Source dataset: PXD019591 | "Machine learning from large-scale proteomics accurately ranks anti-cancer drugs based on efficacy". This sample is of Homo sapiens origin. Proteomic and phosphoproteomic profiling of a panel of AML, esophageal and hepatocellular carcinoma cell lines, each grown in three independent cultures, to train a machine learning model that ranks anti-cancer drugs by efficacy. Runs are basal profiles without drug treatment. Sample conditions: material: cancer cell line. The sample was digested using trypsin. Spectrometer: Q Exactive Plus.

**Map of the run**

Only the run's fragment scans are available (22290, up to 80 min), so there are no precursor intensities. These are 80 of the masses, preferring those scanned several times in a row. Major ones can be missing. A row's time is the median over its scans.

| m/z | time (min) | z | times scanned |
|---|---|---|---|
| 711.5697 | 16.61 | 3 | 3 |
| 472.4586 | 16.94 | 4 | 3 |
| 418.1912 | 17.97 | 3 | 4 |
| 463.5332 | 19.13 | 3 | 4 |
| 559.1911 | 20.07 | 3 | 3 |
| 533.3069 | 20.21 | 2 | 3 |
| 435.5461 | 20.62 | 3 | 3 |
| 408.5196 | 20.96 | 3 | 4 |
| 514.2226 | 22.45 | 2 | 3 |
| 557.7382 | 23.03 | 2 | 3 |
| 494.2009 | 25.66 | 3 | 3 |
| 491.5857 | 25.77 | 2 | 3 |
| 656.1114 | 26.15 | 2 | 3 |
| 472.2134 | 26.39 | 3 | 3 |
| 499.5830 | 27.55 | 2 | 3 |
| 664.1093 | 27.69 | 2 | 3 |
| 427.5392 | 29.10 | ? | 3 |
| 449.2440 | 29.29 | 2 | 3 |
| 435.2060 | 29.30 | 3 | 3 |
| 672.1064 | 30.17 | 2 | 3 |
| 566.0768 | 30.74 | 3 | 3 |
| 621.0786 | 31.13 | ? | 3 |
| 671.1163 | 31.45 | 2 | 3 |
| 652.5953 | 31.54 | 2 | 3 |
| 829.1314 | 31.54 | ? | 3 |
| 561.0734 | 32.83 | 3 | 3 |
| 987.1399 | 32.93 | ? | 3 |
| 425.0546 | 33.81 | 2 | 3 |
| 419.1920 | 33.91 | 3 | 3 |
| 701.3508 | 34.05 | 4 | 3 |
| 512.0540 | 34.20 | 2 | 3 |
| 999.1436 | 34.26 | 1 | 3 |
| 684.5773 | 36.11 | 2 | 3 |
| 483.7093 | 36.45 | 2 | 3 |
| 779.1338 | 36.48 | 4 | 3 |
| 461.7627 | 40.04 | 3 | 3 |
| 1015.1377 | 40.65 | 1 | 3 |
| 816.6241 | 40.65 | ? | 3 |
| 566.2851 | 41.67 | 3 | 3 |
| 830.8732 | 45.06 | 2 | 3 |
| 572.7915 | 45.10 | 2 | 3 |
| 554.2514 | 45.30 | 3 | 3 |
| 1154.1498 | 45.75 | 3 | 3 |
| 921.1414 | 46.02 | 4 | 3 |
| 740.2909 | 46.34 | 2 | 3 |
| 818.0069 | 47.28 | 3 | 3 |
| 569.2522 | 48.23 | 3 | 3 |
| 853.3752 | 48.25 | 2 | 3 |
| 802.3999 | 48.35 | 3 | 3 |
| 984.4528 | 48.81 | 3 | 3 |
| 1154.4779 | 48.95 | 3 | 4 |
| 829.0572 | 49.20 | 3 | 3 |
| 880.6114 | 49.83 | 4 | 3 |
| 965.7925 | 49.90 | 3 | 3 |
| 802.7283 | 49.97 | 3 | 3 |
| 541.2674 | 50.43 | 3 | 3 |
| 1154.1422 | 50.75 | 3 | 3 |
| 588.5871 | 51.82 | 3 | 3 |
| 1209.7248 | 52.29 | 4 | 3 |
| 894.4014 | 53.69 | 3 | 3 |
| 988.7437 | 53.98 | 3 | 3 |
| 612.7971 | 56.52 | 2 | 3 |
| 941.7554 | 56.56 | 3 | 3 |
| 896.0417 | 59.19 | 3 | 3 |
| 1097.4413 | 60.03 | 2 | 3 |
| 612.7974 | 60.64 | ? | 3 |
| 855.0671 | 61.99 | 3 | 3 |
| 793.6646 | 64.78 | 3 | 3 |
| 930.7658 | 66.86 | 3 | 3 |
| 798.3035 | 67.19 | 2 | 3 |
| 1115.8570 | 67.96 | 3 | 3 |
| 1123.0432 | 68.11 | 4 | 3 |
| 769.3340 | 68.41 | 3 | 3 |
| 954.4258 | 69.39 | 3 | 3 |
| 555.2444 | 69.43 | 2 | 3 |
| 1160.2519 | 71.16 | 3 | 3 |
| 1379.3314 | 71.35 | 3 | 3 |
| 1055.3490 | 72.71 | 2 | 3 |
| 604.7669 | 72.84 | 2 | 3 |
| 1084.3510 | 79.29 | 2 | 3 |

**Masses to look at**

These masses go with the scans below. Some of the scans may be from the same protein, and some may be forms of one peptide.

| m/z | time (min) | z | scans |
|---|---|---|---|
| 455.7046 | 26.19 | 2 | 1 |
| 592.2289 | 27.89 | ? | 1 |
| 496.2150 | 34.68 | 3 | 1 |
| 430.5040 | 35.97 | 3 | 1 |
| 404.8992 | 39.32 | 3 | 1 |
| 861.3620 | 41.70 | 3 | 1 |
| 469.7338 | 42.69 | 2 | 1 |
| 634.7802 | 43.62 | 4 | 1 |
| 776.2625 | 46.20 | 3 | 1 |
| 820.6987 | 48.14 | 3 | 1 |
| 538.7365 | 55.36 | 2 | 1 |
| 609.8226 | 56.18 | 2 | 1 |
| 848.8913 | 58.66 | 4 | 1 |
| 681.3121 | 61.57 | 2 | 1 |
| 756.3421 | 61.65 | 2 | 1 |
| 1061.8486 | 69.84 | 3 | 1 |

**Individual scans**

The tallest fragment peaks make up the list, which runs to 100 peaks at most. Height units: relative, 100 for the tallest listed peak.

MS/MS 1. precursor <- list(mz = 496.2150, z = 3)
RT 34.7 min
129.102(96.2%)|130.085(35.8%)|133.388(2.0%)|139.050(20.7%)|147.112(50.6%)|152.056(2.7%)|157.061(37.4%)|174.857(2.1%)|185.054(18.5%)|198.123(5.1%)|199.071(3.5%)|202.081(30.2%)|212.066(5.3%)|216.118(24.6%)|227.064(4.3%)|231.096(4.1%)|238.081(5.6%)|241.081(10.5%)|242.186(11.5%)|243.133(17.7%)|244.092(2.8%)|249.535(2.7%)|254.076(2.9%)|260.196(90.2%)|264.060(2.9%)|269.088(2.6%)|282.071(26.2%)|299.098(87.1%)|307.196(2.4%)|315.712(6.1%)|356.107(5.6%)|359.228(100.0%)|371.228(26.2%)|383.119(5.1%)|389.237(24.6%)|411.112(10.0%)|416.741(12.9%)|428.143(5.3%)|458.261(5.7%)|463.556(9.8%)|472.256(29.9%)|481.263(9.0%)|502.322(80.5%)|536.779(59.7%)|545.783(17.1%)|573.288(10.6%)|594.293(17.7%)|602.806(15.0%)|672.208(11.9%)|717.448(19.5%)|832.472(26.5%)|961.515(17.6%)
Candidate sequences:
1. S[+79.9663]DNEEDSKIELK (very strong, 99%)
From: Lamina-associated polypeptide 2, isoforms beta/gamma (TMPO, P42167)
Assignments: y6^2 at 359.228, y1-H2O at 129.102, y2 at 260.196, b3-H3PO4 at 299.098, y4 at 502.322, y9-H2O^2 at 536.779, y1 at 147.112, y1-NH3 at 130.085, y8-H2O^2 at 472.256, y7 at 832.472, y3-H2O at 371.228, y3 at 389.237, y6 at 717.448, b2-H3PO4 at 185.054, y10-NH3^2 at 594.293, int(IE) at 243.133, y8 at 961.515, y9^2 at 545.783, y10^2 at 602.806, y7^2 at 416.741, b6-H3PO4 at 672.208, y2-H2O at 242.186, parent-H3PO4^3 at 463.556, y8^2 at 481.263, y5^2 at 315.712, int(SKIE) at 458.261, b4-H3PO4 at 428.143, int(NE) at 244.092, y5-NH3^2 at 307.196

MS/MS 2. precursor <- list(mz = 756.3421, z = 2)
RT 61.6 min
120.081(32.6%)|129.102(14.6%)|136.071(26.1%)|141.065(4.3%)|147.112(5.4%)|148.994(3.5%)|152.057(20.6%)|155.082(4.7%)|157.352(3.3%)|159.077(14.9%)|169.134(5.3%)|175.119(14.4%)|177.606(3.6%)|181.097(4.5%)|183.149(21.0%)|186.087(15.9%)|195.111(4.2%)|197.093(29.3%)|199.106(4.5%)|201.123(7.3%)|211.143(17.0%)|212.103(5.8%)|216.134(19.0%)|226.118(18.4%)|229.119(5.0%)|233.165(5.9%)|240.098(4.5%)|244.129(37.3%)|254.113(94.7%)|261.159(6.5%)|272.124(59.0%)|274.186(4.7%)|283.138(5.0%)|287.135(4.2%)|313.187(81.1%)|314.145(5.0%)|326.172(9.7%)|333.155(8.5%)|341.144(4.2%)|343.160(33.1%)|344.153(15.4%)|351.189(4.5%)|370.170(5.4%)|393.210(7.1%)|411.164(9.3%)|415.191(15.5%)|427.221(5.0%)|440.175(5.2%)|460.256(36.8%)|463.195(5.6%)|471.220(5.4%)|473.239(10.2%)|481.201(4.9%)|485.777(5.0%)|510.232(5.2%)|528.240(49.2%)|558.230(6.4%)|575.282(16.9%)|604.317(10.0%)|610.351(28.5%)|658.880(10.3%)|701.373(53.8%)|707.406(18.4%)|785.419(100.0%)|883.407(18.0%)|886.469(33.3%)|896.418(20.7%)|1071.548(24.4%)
Candidate sequences:
1. [+42.0106]-ATGANATPLDFPS[+79.9663]K (very strong, 99%)
From: Splicing factor 1 (SF1, Q15637)
Assignments: y7-H3PO4 at 785.419, b3-H2O at 254.113, y3-H3PO4 at 313.187, b3 at 272.124, b6 at 528.240, a3 at 244.129, y4-H3PO4 at 460.256, y8-H3PO4 at 886.469, b4 at 343.160, imm F at 120.081, b2-H2O at 197.093, y10-H3PO4 at 1071.548, int(PL-CO) at 183.149, y2-H3PO4 at 216.134, int(PL) at 211.143, y5-H3PO4 at 575.282, int(AN) at 186.087, int(TGAN) at 344.153, int(TG) at 159.077, y1-H2O at 129.102, int(PLDF) at 473.239, int(PLD) at 326.172, y3 at 411.164, int(LD-CO) at 201.123, y7-H3PO4^2 at 393.210, y4 at 558.230, y1 at 147.112, b6-H2O at 510.232, b5-NH3 at 440.175, int(LD) at 229.119, int(TPLD) at 427.221, int(GANA) at 314.145, int(TP-H2O) at 181.097, int(TP) at 199.106, int(TG-H2O) at 141.065, int(NAT) at 287.135

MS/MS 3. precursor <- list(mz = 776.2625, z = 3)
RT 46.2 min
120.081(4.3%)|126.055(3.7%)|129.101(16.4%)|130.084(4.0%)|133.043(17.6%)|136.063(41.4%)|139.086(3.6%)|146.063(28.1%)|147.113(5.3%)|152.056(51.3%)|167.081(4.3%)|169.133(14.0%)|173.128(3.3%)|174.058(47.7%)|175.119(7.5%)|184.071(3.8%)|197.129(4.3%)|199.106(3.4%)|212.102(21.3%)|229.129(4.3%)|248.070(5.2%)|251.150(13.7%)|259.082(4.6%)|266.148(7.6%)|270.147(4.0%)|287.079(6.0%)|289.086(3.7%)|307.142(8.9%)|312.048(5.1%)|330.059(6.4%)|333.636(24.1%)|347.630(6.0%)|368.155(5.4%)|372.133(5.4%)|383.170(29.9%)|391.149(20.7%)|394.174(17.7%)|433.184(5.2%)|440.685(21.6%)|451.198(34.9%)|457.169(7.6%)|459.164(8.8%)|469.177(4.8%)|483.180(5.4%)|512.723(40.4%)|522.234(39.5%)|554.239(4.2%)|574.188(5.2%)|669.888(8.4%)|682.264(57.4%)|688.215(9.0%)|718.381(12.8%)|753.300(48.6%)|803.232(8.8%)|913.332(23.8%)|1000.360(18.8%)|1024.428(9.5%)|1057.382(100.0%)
Candidate sequences:
1. [+42.0106]-MDPNC[+57.0215]SC[+57.0215]S[+79.9663]PVGSC[+57.0215]AC[+57.0215]AGSC[+57.0215]K (moderate, 80%)
2. [+42.0106]-MDPNC[+57.0215]S[+79.9663]C[+57.0215]SPVGSC[+57.0215]AC[+57.0215]AGSC[+57.0215]K (very weak, 15%)
The fragments leave the site open.
From: Metallothionein-1X (MT1X, P80297)
Assignments, taking the likeliest candidate: y10 at 1057.382, y6 at 682.264, y7 at 753.300, b1 at 174.058, y5 at 522.234, y4 at 451.198, a1 at 146.063, y8 at 913.332, int(PN) at 212.102, y9 at 1000.360, y3 at 394.174, imm C(cam) at 133.043, y1-H2O at 129.101, int(PV-CO) at 169.133, y2 at 307.142, int(PNC[+57.0215]S) at 459.164, y8^2 at 457.169, int(PNC[+57.0215]) at 372.133, y1 at 147.113, int(C[+57.0215]S) at 248.070, y4-H2O at 433.184, int(PV) at 197.129, y1-NH3 at 130.084, b2 at 289.086

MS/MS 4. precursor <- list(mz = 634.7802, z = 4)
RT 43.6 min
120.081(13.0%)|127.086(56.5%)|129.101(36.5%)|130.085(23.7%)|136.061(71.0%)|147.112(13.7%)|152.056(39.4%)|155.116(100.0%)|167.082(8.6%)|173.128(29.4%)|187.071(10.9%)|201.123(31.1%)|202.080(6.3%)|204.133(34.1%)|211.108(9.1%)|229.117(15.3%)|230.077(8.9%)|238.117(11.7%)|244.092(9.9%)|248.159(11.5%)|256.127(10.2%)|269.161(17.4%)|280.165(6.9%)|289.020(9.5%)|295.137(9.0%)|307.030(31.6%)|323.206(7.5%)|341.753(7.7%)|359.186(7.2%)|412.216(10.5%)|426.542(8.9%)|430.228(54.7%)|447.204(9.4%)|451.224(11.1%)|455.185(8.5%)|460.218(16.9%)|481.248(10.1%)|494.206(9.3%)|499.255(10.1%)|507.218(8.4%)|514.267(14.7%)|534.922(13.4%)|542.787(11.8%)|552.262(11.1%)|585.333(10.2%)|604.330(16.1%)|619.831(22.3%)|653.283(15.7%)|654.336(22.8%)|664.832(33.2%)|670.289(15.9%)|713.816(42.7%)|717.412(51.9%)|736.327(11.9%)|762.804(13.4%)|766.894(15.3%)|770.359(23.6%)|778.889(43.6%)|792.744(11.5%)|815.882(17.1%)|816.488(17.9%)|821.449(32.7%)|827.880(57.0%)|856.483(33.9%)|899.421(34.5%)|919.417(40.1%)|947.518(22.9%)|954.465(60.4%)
Candidate sequences:
1. GPTTGEGALDLSDVHS[+79.9663]PPKS[+79.9663]PEGK (moderate, 75%)
2. GPTTGEGALDLS[+79.9663]DVHSPPKS[+79.9663]PEGK (very weak, 10%)
The fragments leave the site open.
From: Centrosomal protein 43 (CEP43, O95684)
Assignments, taking the likeliest candidate: y15-H3PO4^2 at 827.880, a2 at 127.086, y4 at 430.228, y13-H3PO4^2 at 713.816, y8 at 919.417, y1-H2O at 129.101, b10 at 899.421, y2 at 204.133, y8-H3PO4 at 821.449, y1-NH3 at 130.085, y14-H3PO4^2 at 770.359, y8^2 at 460.218, b8-H2O at 653.283, y1 at 147.112, y13^2 at 762.804, b3-H2O at 238.117, y4-H2O at 412.216, b3 at 256.127, y5-H3PO4 at 499.255, int(GEG) at 244.092, int(PPK) at 323.206

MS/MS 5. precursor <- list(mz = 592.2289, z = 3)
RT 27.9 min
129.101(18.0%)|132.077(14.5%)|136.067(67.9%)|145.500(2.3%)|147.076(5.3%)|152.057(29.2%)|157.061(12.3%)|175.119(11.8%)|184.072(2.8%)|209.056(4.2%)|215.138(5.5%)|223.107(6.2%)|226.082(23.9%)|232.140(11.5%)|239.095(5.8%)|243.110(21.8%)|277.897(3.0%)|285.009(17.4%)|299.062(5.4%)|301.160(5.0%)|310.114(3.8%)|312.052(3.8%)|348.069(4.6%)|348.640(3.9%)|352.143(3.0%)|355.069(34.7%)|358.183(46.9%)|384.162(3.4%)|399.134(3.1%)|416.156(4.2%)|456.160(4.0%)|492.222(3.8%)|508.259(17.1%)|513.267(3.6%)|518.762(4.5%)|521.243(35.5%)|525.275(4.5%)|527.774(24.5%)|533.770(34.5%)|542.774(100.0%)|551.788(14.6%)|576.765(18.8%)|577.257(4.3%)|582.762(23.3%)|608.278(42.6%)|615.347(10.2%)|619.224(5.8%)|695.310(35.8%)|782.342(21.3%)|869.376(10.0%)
Candidate sequences:
1. NQGGYGGSSSSSSYGS[+79.9663]GR (very strong, 99%)
From: Heterogeneous nuclear ribonucleoprotein A1 (HNRNPA1, P09651) (or a close relative)
Assignments: y4-H3PO4 at 358.183, y6-H3PO4 at 608.278, y7-H3PO4 at 695.310, y5-H3PO4 at 521.243, b2-NH3 at 226.082, b2 at 243.110, y8-H3PO4 at 782.342, y1 at 175.119, y2 at 232.140, y9-H3PO4 at 869.376, y5 at 619.224, y3-H3PO4 at 301.160, y4 at 456.160, y5^2 at 310.114, y3 at 399.134

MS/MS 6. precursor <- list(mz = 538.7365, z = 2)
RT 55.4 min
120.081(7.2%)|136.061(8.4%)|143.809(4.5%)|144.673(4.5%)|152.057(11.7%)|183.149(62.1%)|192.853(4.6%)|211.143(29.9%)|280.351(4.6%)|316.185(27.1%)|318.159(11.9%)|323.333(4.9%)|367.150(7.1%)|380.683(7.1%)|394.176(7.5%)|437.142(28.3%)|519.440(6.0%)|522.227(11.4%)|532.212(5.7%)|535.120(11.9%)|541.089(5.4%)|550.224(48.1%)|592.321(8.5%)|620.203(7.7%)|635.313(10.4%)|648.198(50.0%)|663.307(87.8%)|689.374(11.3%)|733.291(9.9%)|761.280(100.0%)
Candidate sequences:
1. S[+79.9663]DDHLIPIS (very strong, 99%)
From: Mucolipin-2 (MCOLN2, Q8IZK6)
Assignments: b6 at 761.280, b6-H3PO4 at 663.307, int(IP-CO) at 183.149, b5 at 648.198, b5-H3PO4 at 550.224, int(IP) at 211.143, b4-H3PO4 at 437.142, y3 at 316.185, b4 at 535.120, a6 at 733.291, a5 at 620.203, b7-H3PO4^2 at 380.683

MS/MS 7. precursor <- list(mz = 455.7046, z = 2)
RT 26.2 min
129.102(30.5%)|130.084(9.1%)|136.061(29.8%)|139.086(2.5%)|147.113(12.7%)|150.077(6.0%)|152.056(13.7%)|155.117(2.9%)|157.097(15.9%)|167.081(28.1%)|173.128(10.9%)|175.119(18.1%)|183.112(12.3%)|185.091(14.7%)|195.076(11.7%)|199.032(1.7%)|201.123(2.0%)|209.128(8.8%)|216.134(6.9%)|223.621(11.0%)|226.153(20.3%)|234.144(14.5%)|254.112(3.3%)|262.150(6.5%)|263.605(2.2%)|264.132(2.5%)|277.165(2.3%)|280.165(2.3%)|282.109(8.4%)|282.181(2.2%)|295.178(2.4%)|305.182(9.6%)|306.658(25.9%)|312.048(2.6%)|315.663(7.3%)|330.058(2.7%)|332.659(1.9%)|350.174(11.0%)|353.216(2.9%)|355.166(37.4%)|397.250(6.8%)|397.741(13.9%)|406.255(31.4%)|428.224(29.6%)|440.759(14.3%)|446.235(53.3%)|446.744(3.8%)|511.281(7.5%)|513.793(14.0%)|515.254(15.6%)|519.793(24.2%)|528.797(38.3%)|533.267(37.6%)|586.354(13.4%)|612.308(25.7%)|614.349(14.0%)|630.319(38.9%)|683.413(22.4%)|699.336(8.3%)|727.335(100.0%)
Candidate sequences:
1. LS[+79.9663]PSPSSR (very strong, 99%)
From: Lamin-B1 (LMNB1, P20700) (or a close relative)
Assignments: y4 at 446.235, y6 at 630.319, y5 at 533.267, y4-H2O at 428.224, y6-H2O^2 at 306.658, y6-H2O at 612.308, y1 at 175.119, y5-H2O at 515.254, b2-H3PO4 at 183.112, y7-H3PO4^2 at 350.174, y4^2 at 223.621, y7-H3PO4 at 699.336, y6^2 at 315.663, y2 at 262.150, b3-H3PO4 at 280.165

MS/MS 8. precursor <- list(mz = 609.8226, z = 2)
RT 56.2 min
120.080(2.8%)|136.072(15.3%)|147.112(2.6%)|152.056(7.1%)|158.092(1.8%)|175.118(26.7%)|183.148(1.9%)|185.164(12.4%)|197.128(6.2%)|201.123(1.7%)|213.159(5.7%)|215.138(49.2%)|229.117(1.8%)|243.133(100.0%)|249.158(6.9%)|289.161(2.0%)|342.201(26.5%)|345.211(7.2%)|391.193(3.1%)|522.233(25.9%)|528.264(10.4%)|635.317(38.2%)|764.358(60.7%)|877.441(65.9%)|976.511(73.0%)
Candidate sequences:
1. IEVIEIMTDR (very strong, 99%)
From: Heterogeneous nuclear ribonucleoprotein A1 (HNRNPA1, P09651) (or a close relative)
Assignments: b2 at 243.133, y8 at 976.511, y7 at 877.441, y6 at 764.358, a2 at 215.138, y5 at 635.317, y1 at 175.118, b3 at 342.201, y4 at 522.233, int(VI-CO) at 185.164, int(VI) at 213.159, y3 at 391.193, int(EV) at 229.117, y1-NH3 at 158.092, int(EV-CO) at 201.123

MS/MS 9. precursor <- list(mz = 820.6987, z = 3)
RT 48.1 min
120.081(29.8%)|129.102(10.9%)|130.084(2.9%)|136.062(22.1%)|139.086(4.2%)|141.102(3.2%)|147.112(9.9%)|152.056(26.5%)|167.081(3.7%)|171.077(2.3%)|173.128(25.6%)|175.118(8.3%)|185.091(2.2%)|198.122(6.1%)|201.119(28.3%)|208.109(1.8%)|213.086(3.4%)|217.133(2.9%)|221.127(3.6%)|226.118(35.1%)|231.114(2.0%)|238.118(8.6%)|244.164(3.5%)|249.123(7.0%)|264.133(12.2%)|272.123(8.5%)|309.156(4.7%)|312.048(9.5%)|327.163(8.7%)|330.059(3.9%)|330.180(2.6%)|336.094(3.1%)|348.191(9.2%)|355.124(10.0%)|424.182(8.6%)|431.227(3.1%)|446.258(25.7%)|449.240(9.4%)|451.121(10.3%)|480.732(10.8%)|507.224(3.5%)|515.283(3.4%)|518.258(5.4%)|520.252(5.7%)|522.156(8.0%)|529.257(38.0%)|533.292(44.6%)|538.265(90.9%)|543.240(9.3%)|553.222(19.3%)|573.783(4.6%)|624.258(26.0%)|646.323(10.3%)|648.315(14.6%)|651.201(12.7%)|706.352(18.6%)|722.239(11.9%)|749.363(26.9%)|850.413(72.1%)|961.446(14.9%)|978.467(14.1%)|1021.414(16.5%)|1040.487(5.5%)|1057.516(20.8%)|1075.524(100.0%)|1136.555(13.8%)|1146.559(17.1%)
Candidate sequences:
1. SLFTS[+79.9663]QPSGEAEAPQTTDSPTTK (weak, 50%)
2. SLFTSQPS[+79.9663]GEAEAPQTTDSPTTK (weak, 45%)
The fragments leave the site open.
From: Inactive tyrosine-protein kinase PEAK1 (PEAK1, Q9H792)
Assignments, taking the likeliest candidate: y10 at 1075.524, y10^2 at 538.265, y8 at 850.413, y5 at 533.292, y10-H2O^2 at 529.257, int(QP) at 226.118, imm F at 120.081, y7 at 749.363, y4 at 446.258, a2 at 173.128, y10-H2O at 1057.516, y11 at 1146.559, y9-NH3 at 961.446, y6 at 648.315, y9 at 978.467, y1-H2O at 129.102, y9-H2O^2 at 480.732, b6-H3PO4 at 646.323, y1 at 147.112, b4 at 449.240, int(PQTTD) at 543.240, b3 at 348.191, int(PQT) at 327.163, int(AEA) at 272.123, int(FT) at 249.123, int(QP-CO) at 198.122, b5-H3PO4 at 518.258, int(PQT-H2O) at 309.156, y11^2 at 573.783, int(PS-H2O) at 167.081, int(FT-CO) at 221.127, y5-H2O at 515.283, b4-H2O at 431.227, y1-NH3 at 130.084, b3-H2O at 330.180, int(PS) at 185.091, int(FT-H2O) at 231.114

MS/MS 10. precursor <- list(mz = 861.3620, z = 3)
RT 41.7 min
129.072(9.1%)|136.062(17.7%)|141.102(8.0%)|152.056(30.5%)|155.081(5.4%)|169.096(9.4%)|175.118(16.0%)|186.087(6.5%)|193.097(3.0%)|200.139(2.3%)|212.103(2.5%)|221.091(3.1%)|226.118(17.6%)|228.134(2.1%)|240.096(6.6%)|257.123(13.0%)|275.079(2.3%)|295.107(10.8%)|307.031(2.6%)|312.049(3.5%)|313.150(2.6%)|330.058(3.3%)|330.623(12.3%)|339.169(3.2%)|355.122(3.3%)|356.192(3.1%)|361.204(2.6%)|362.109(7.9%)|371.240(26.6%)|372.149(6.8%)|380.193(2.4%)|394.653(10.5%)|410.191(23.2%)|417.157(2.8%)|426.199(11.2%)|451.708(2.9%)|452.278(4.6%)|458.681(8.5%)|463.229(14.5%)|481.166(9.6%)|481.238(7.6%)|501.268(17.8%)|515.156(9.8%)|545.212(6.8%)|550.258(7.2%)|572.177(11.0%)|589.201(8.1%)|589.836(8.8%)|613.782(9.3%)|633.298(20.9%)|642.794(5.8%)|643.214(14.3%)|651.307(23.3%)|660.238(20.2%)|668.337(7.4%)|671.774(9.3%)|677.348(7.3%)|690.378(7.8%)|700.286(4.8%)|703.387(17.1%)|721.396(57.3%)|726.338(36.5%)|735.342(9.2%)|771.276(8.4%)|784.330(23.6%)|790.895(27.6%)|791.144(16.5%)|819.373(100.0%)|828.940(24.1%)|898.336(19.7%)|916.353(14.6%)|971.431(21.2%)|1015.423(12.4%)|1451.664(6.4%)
Candidate sequences:
1. QENC[+57.0215]GAQQVPAGPGTST[+79.9663]PPSS[+79.9663]PVR (weak, 45%)
2. QENC[+57.0215]GAQQVPAGPGT[+79.9663]STPPSS[+79.9663]PVR (very weak, 20%)
3. QENC[+57.0215]GAQQVPAGPGTS[+79.9663]TPPSS[+79.9663]PVR (very weak, 15%)
4. QENC[+57.0215]GAQQVPAGPGTST[+79.9663]PPS[+79.9663]SPVR (very weak, 5%)
The fragments leave the site open.
From: tRNA-dihydrouridine(47) synthase [NAD(P)(+)]-like (DUS3L, Q96G46)
Assignments, taking the likeliest candidate: y7 at 819.373, y7-H3PO4 at 721.396, y3 at 371.240, y15^2 at 784.330, y7^2 at 410.191, b6 at 660.238, b8-H2O at 898.336, int(PAG) at 226.118, y1 at 175.118, b8 at 916.353, b6-NH3 at 643.214, int(QQ) at 257.123, b9 at 1015.423, b5-NH3 at 572.177, b4-NH3 at 515.156, int(PA) at 169.096, y12^2 at 671.774, y15-H3PO4^2 at 735.342, b7-NH3 at 771.276, b5 at 589.201, int(PA-CO) at 141.102, int(PAGPGT) at 481.238, b3 at 372.149, b2-H2O at 240.096, int(GP) at 155.081, y13^2 at 700.286, b3-NH3 at 355.122, int(QQV) at 356.192, y8-H3PO4^2 at 451.708, int(C[+57.0215]GAQ) at 417.157, y7-H3PO4^2 at 361.204, int(GPGT) at 313.150, int(GPG) at 212.103, int(PAGPG) at 380.193, int(QV-CO) at 200.139, int(NC[+57.0215]) at 275.079, int(QV) at 228.134

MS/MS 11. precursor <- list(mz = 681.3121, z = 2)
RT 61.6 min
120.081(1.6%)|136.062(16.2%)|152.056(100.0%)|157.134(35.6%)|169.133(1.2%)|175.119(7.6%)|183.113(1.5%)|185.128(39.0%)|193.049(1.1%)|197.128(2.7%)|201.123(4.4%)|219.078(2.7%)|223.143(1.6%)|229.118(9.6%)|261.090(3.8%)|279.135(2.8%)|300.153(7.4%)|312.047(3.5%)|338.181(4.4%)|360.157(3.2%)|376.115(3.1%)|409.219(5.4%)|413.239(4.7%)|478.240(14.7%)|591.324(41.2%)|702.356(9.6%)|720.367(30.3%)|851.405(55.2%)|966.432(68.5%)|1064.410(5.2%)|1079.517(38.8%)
Candidate sequences:
1. LALDMEIS[+79.9663]AYR (very strong, 99%)
From: Lamin-B1 (LMNB1, P20700)
Assignments: y8-H3PO4 at 966.432, y7-H3PO4 at 851.405, y5-H3PO4 at 591.324, b2 at 185.128, y9-H3PO4 at 1079.517, a2 at 157.134, y6-H3PO4 at 720.367, y4-H3PO4 at 478.240, int(LD) at 229.118, y1 at 175.119, int(ALD) at 300.153, y3 at 409.219, y8 at 1064.410, b4 at 413.239, int(LD-CO) at 201.123, y2 at 338.181, int(ME) at 261.090, int(LDM) at 360.157, int(DME) at 376.115

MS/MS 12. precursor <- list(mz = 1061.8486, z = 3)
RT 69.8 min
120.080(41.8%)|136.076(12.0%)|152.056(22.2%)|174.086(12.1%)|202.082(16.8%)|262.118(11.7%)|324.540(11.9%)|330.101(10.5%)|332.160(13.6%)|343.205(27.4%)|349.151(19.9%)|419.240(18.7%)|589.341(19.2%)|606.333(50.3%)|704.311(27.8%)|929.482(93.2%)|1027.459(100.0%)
Candidate sequences:
1. NSFNNPAYYVLEGVPHQLLPPEPPS[+79.9663]PAR (weak, 60%)
From: Phosphatidylinositol 3,4,5-trisphosphate 5-phosphatase 2 (INPPL1, O15357), if the peptide is right
Assignments: y9 at 1027.459, y9-H3PO4 at 929.482, y6-H3PO4 at 606.333, imm F at 120.080, y6 at 704.311, y3 at 343.205, b3 at 349.151, int(PHQLL) at 589.341, b2 at 202.082, int(PAY) at 332.160, a2 at 174.086, imm Y at 136.076, int(FN) at 262.118

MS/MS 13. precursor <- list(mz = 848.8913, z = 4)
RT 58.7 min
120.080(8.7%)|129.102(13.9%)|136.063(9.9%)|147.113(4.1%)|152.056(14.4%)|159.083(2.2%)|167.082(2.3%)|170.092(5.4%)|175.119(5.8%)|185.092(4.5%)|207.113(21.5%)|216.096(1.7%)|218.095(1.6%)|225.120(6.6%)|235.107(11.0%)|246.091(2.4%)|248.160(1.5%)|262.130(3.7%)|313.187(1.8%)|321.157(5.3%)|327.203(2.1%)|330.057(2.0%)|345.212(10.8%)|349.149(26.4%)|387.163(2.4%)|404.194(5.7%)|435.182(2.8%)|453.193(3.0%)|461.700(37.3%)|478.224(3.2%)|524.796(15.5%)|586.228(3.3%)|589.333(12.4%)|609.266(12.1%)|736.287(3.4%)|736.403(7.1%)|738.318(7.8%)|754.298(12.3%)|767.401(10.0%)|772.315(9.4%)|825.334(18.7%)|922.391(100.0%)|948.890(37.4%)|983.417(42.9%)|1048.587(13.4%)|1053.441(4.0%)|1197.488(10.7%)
Candidate sequences:
1. EMTHSWPPPLT[+79.9663]AIHT[+79.9663]PSTAEPSKFPFPTK (moderate, 65%)
2. EMTHSWPPPLTAIHT[+79.9663]PS[+79.9663]TAEPSKFPFPTK (very weak, 10%)
3. EMTHSWPPPLTAIHT[+79.9663]PST[+79.9663]AEPSKFPFPTK (very weak, 5%)
The fragments leave the site open.
From: AF4/FMR2 family member 1 (AFF1, P51825), if the peptide is right
Assignments, taking the likeliest candidate: y9^2 at 524.796, y1-H2O at 129.102, y9 at 1048.587, y5 at 589.333, b6-H2O at 754.298, y3 at 345.212, y14^2 at 767.401, b6 at 772.315, imm F at 120.080, y6 at 736.403, y1 at 147.113, b5 at 586.228, b7^2 at 435.182, y3-H2O at 327.203, int(PSK) at 313.187, y2 at 248.160

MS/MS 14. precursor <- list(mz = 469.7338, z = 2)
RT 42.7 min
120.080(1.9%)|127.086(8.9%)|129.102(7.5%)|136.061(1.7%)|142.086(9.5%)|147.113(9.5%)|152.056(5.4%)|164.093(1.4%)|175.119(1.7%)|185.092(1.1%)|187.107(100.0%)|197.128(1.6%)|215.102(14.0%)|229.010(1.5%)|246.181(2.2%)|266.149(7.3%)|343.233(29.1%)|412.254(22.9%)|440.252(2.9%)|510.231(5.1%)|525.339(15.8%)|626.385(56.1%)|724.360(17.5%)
Candidate sequences:
1. DVTLS[+79.9663]PVK (very strong, 99%)
From: Biorientation of chromosomes in cell division protein 1-like 1 (BOD1L1, Q8NFC6)
Assignments: a2 at 187.107, y6-H3PO4 at 626.385, y3 at 343.233, y4-H3PO4 at 412.254, y6 at 724.360, y5-H3PO4 at 525.339, b2 at 215.102, y1 at 147.113, y1-H2O at 129.102, y4 at 510.231, y2 at 246.181, int(PV) at 197.128

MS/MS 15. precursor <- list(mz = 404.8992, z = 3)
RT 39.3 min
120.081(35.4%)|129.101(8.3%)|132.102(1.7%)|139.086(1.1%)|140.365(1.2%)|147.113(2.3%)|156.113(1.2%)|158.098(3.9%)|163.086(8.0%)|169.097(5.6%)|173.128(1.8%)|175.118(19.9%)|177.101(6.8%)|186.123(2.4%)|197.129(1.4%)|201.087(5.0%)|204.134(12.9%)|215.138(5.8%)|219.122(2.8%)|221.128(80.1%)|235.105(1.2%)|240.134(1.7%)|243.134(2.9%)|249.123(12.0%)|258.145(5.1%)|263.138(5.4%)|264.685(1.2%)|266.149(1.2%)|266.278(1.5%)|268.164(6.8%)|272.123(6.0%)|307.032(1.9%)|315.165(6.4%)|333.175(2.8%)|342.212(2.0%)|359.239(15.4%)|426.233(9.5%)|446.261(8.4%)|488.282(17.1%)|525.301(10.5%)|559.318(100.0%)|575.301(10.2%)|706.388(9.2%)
Candidate sequences:
1. KEPAVLELEGK (very strong, 99%)
From: Adenylyl cyclase-associated protein 1 (CAP1, Q01518)
Assignments: y2 at 204.134, b5 at 525.301, y5 at 575.301, b4 at 426.233, y4 at 446.261, y1-H2O at 129.101, y3-H2O at 315.165, b3-H2O^2 at 169.097, b2 at 258.145, y3 at 333.175, y2-H2O at 186.123, y1 at 147.113, b2-H2O at 240.134

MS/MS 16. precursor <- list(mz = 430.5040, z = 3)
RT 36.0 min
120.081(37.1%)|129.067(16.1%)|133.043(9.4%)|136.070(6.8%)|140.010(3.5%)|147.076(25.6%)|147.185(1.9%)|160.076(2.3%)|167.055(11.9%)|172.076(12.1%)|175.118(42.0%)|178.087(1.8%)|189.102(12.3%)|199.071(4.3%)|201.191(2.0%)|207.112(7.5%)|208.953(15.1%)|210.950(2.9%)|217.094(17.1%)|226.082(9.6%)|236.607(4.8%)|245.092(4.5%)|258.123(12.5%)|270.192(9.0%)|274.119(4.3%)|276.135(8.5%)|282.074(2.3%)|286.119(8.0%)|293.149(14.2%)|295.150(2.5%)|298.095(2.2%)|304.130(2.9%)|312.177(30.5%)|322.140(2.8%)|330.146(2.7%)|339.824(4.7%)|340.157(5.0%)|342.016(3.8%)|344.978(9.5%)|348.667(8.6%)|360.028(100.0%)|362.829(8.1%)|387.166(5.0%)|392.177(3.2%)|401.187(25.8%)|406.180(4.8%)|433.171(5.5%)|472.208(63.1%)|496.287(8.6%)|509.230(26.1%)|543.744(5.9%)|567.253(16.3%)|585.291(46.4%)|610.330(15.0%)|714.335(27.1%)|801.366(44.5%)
Candidate sequences:
1. SSS[+79.9663]FSELC[+57.0215]HR (strong, 85%)
2. SS[+79.9663]SFSELC[+57.0215]HR (very weak, 10%)
The fragments leave the site open.
From: EEIG family member 2 (EEIG2, Q5T8I3)
Assignments, taking the likeliest candidate: y3 at 472.208, y4 at 585.291, y6 at 801.366, y1 at 175.118, imm F at 120.081, y2 at 312.177, y5 at 714.335, y8-H3PO4^2 at 509.230, y6^2 at 401.187, a2 at 147.076, y4^2 at 293.149, imm C(cam) at 133.043, y5-H2O^2 at 348.667, y3^2 at 236.607, int(LC[+57.0215]) at 274.119, y6-H2O^2 at 392.177, y2-NH3 at 295.150, int(C[+57.0215]H) at 298.095

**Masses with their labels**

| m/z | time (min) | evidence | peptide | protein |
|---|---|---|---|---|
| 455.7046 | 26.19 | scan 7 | LS[+79.9663]PSPSSR | LMNB1 (or a close relative) |
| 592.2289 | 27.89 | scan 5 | NQGGYGGSSSSSSYGS[+79.9663]GR | HNRNPA1 (or a close relative) |
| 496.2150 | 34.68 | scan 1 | S[+79.9663]DNEEDSKIELK | TMPO |
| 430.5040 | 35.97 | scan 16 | SSS[+79.9663]FSELC[+57.0215]HR (site uncertain) | EEIG2 |
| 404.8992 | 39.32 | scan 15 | KEPAVLELEGK | CAP1 |
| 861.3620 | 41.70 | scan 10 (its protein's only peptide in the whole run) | QENC[+57.0215]GAQQVPAGPGTST[+79.9663]PPSS[+79.9663]PVR (site uncertain) | DUS3L (rests on one peptide) |
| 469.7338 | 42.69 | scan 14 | DVTLS[+79.9663]PVK | BOD1L1 |
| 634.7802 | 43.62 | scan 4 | GPTTGEGALDLSDVHS[+79.9663]PPKS[+79.9663]PEGK (site uncertain) | CEP43 |
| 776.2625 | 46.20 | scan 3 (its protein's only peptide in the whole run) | [+42.0106]-MDPNC[+57.0215]SC[+57.0215]S[+79.9663]PVGSC[+57.0215]AC[+57.0215]AGSC[+57.0215]K (site uncertain) | MT1X (rests on one peptide) |
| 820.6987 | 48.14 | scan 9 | SLFTS[+79.9663]QPSGEAEAPQTTDSPTTK (site uncertain) | PEAK1 |
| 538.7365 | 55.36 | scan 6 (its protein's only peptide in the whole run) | S[+79.9663]DDHLIPIS | MCOLN2 (rests on one peptide) |
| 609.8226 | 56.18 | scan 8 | IEVIEIMTDR | HNRNPA1 (or a close relative) |
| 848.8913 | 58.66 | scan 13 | EMTHSWPPPLT[+79.9663]AIHT[+79.9663]PSTAEPSKFPFPTK (uncertain) | AFF1, if the peptide is right |
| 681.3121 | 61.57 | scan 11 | LALDMEIS[+79.9663]AYR | LMNB1 |
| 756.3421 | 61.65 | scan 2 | [+42.0106]-ATGANATPLDFPS[+79.9663]K | SF1 |
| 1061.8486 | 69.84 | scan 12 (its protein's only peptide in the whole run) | NSFNNPAYYVLEGVPHQLLPPEPPS[+79.9663]PAR (uncertain) | INPPL1, if the peptide is right (rests on one peptide) |

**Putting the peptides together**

- Scans 5 and 8: 2 peptides of Heterogeneous nuclear ribonucleoprotein A1 (HNRNPA1, P09651). These scans cover residues 131-140 and 353-370 of its 372 residues. Each could also come from a close relative.
- Scans 7 and 11: 2 peptides of Lamin-B1 (LMNB1, P20700). These scans cover residues 368-378 and 390-397 of its 586 residues. 1 of the peptides could also come from a close relative.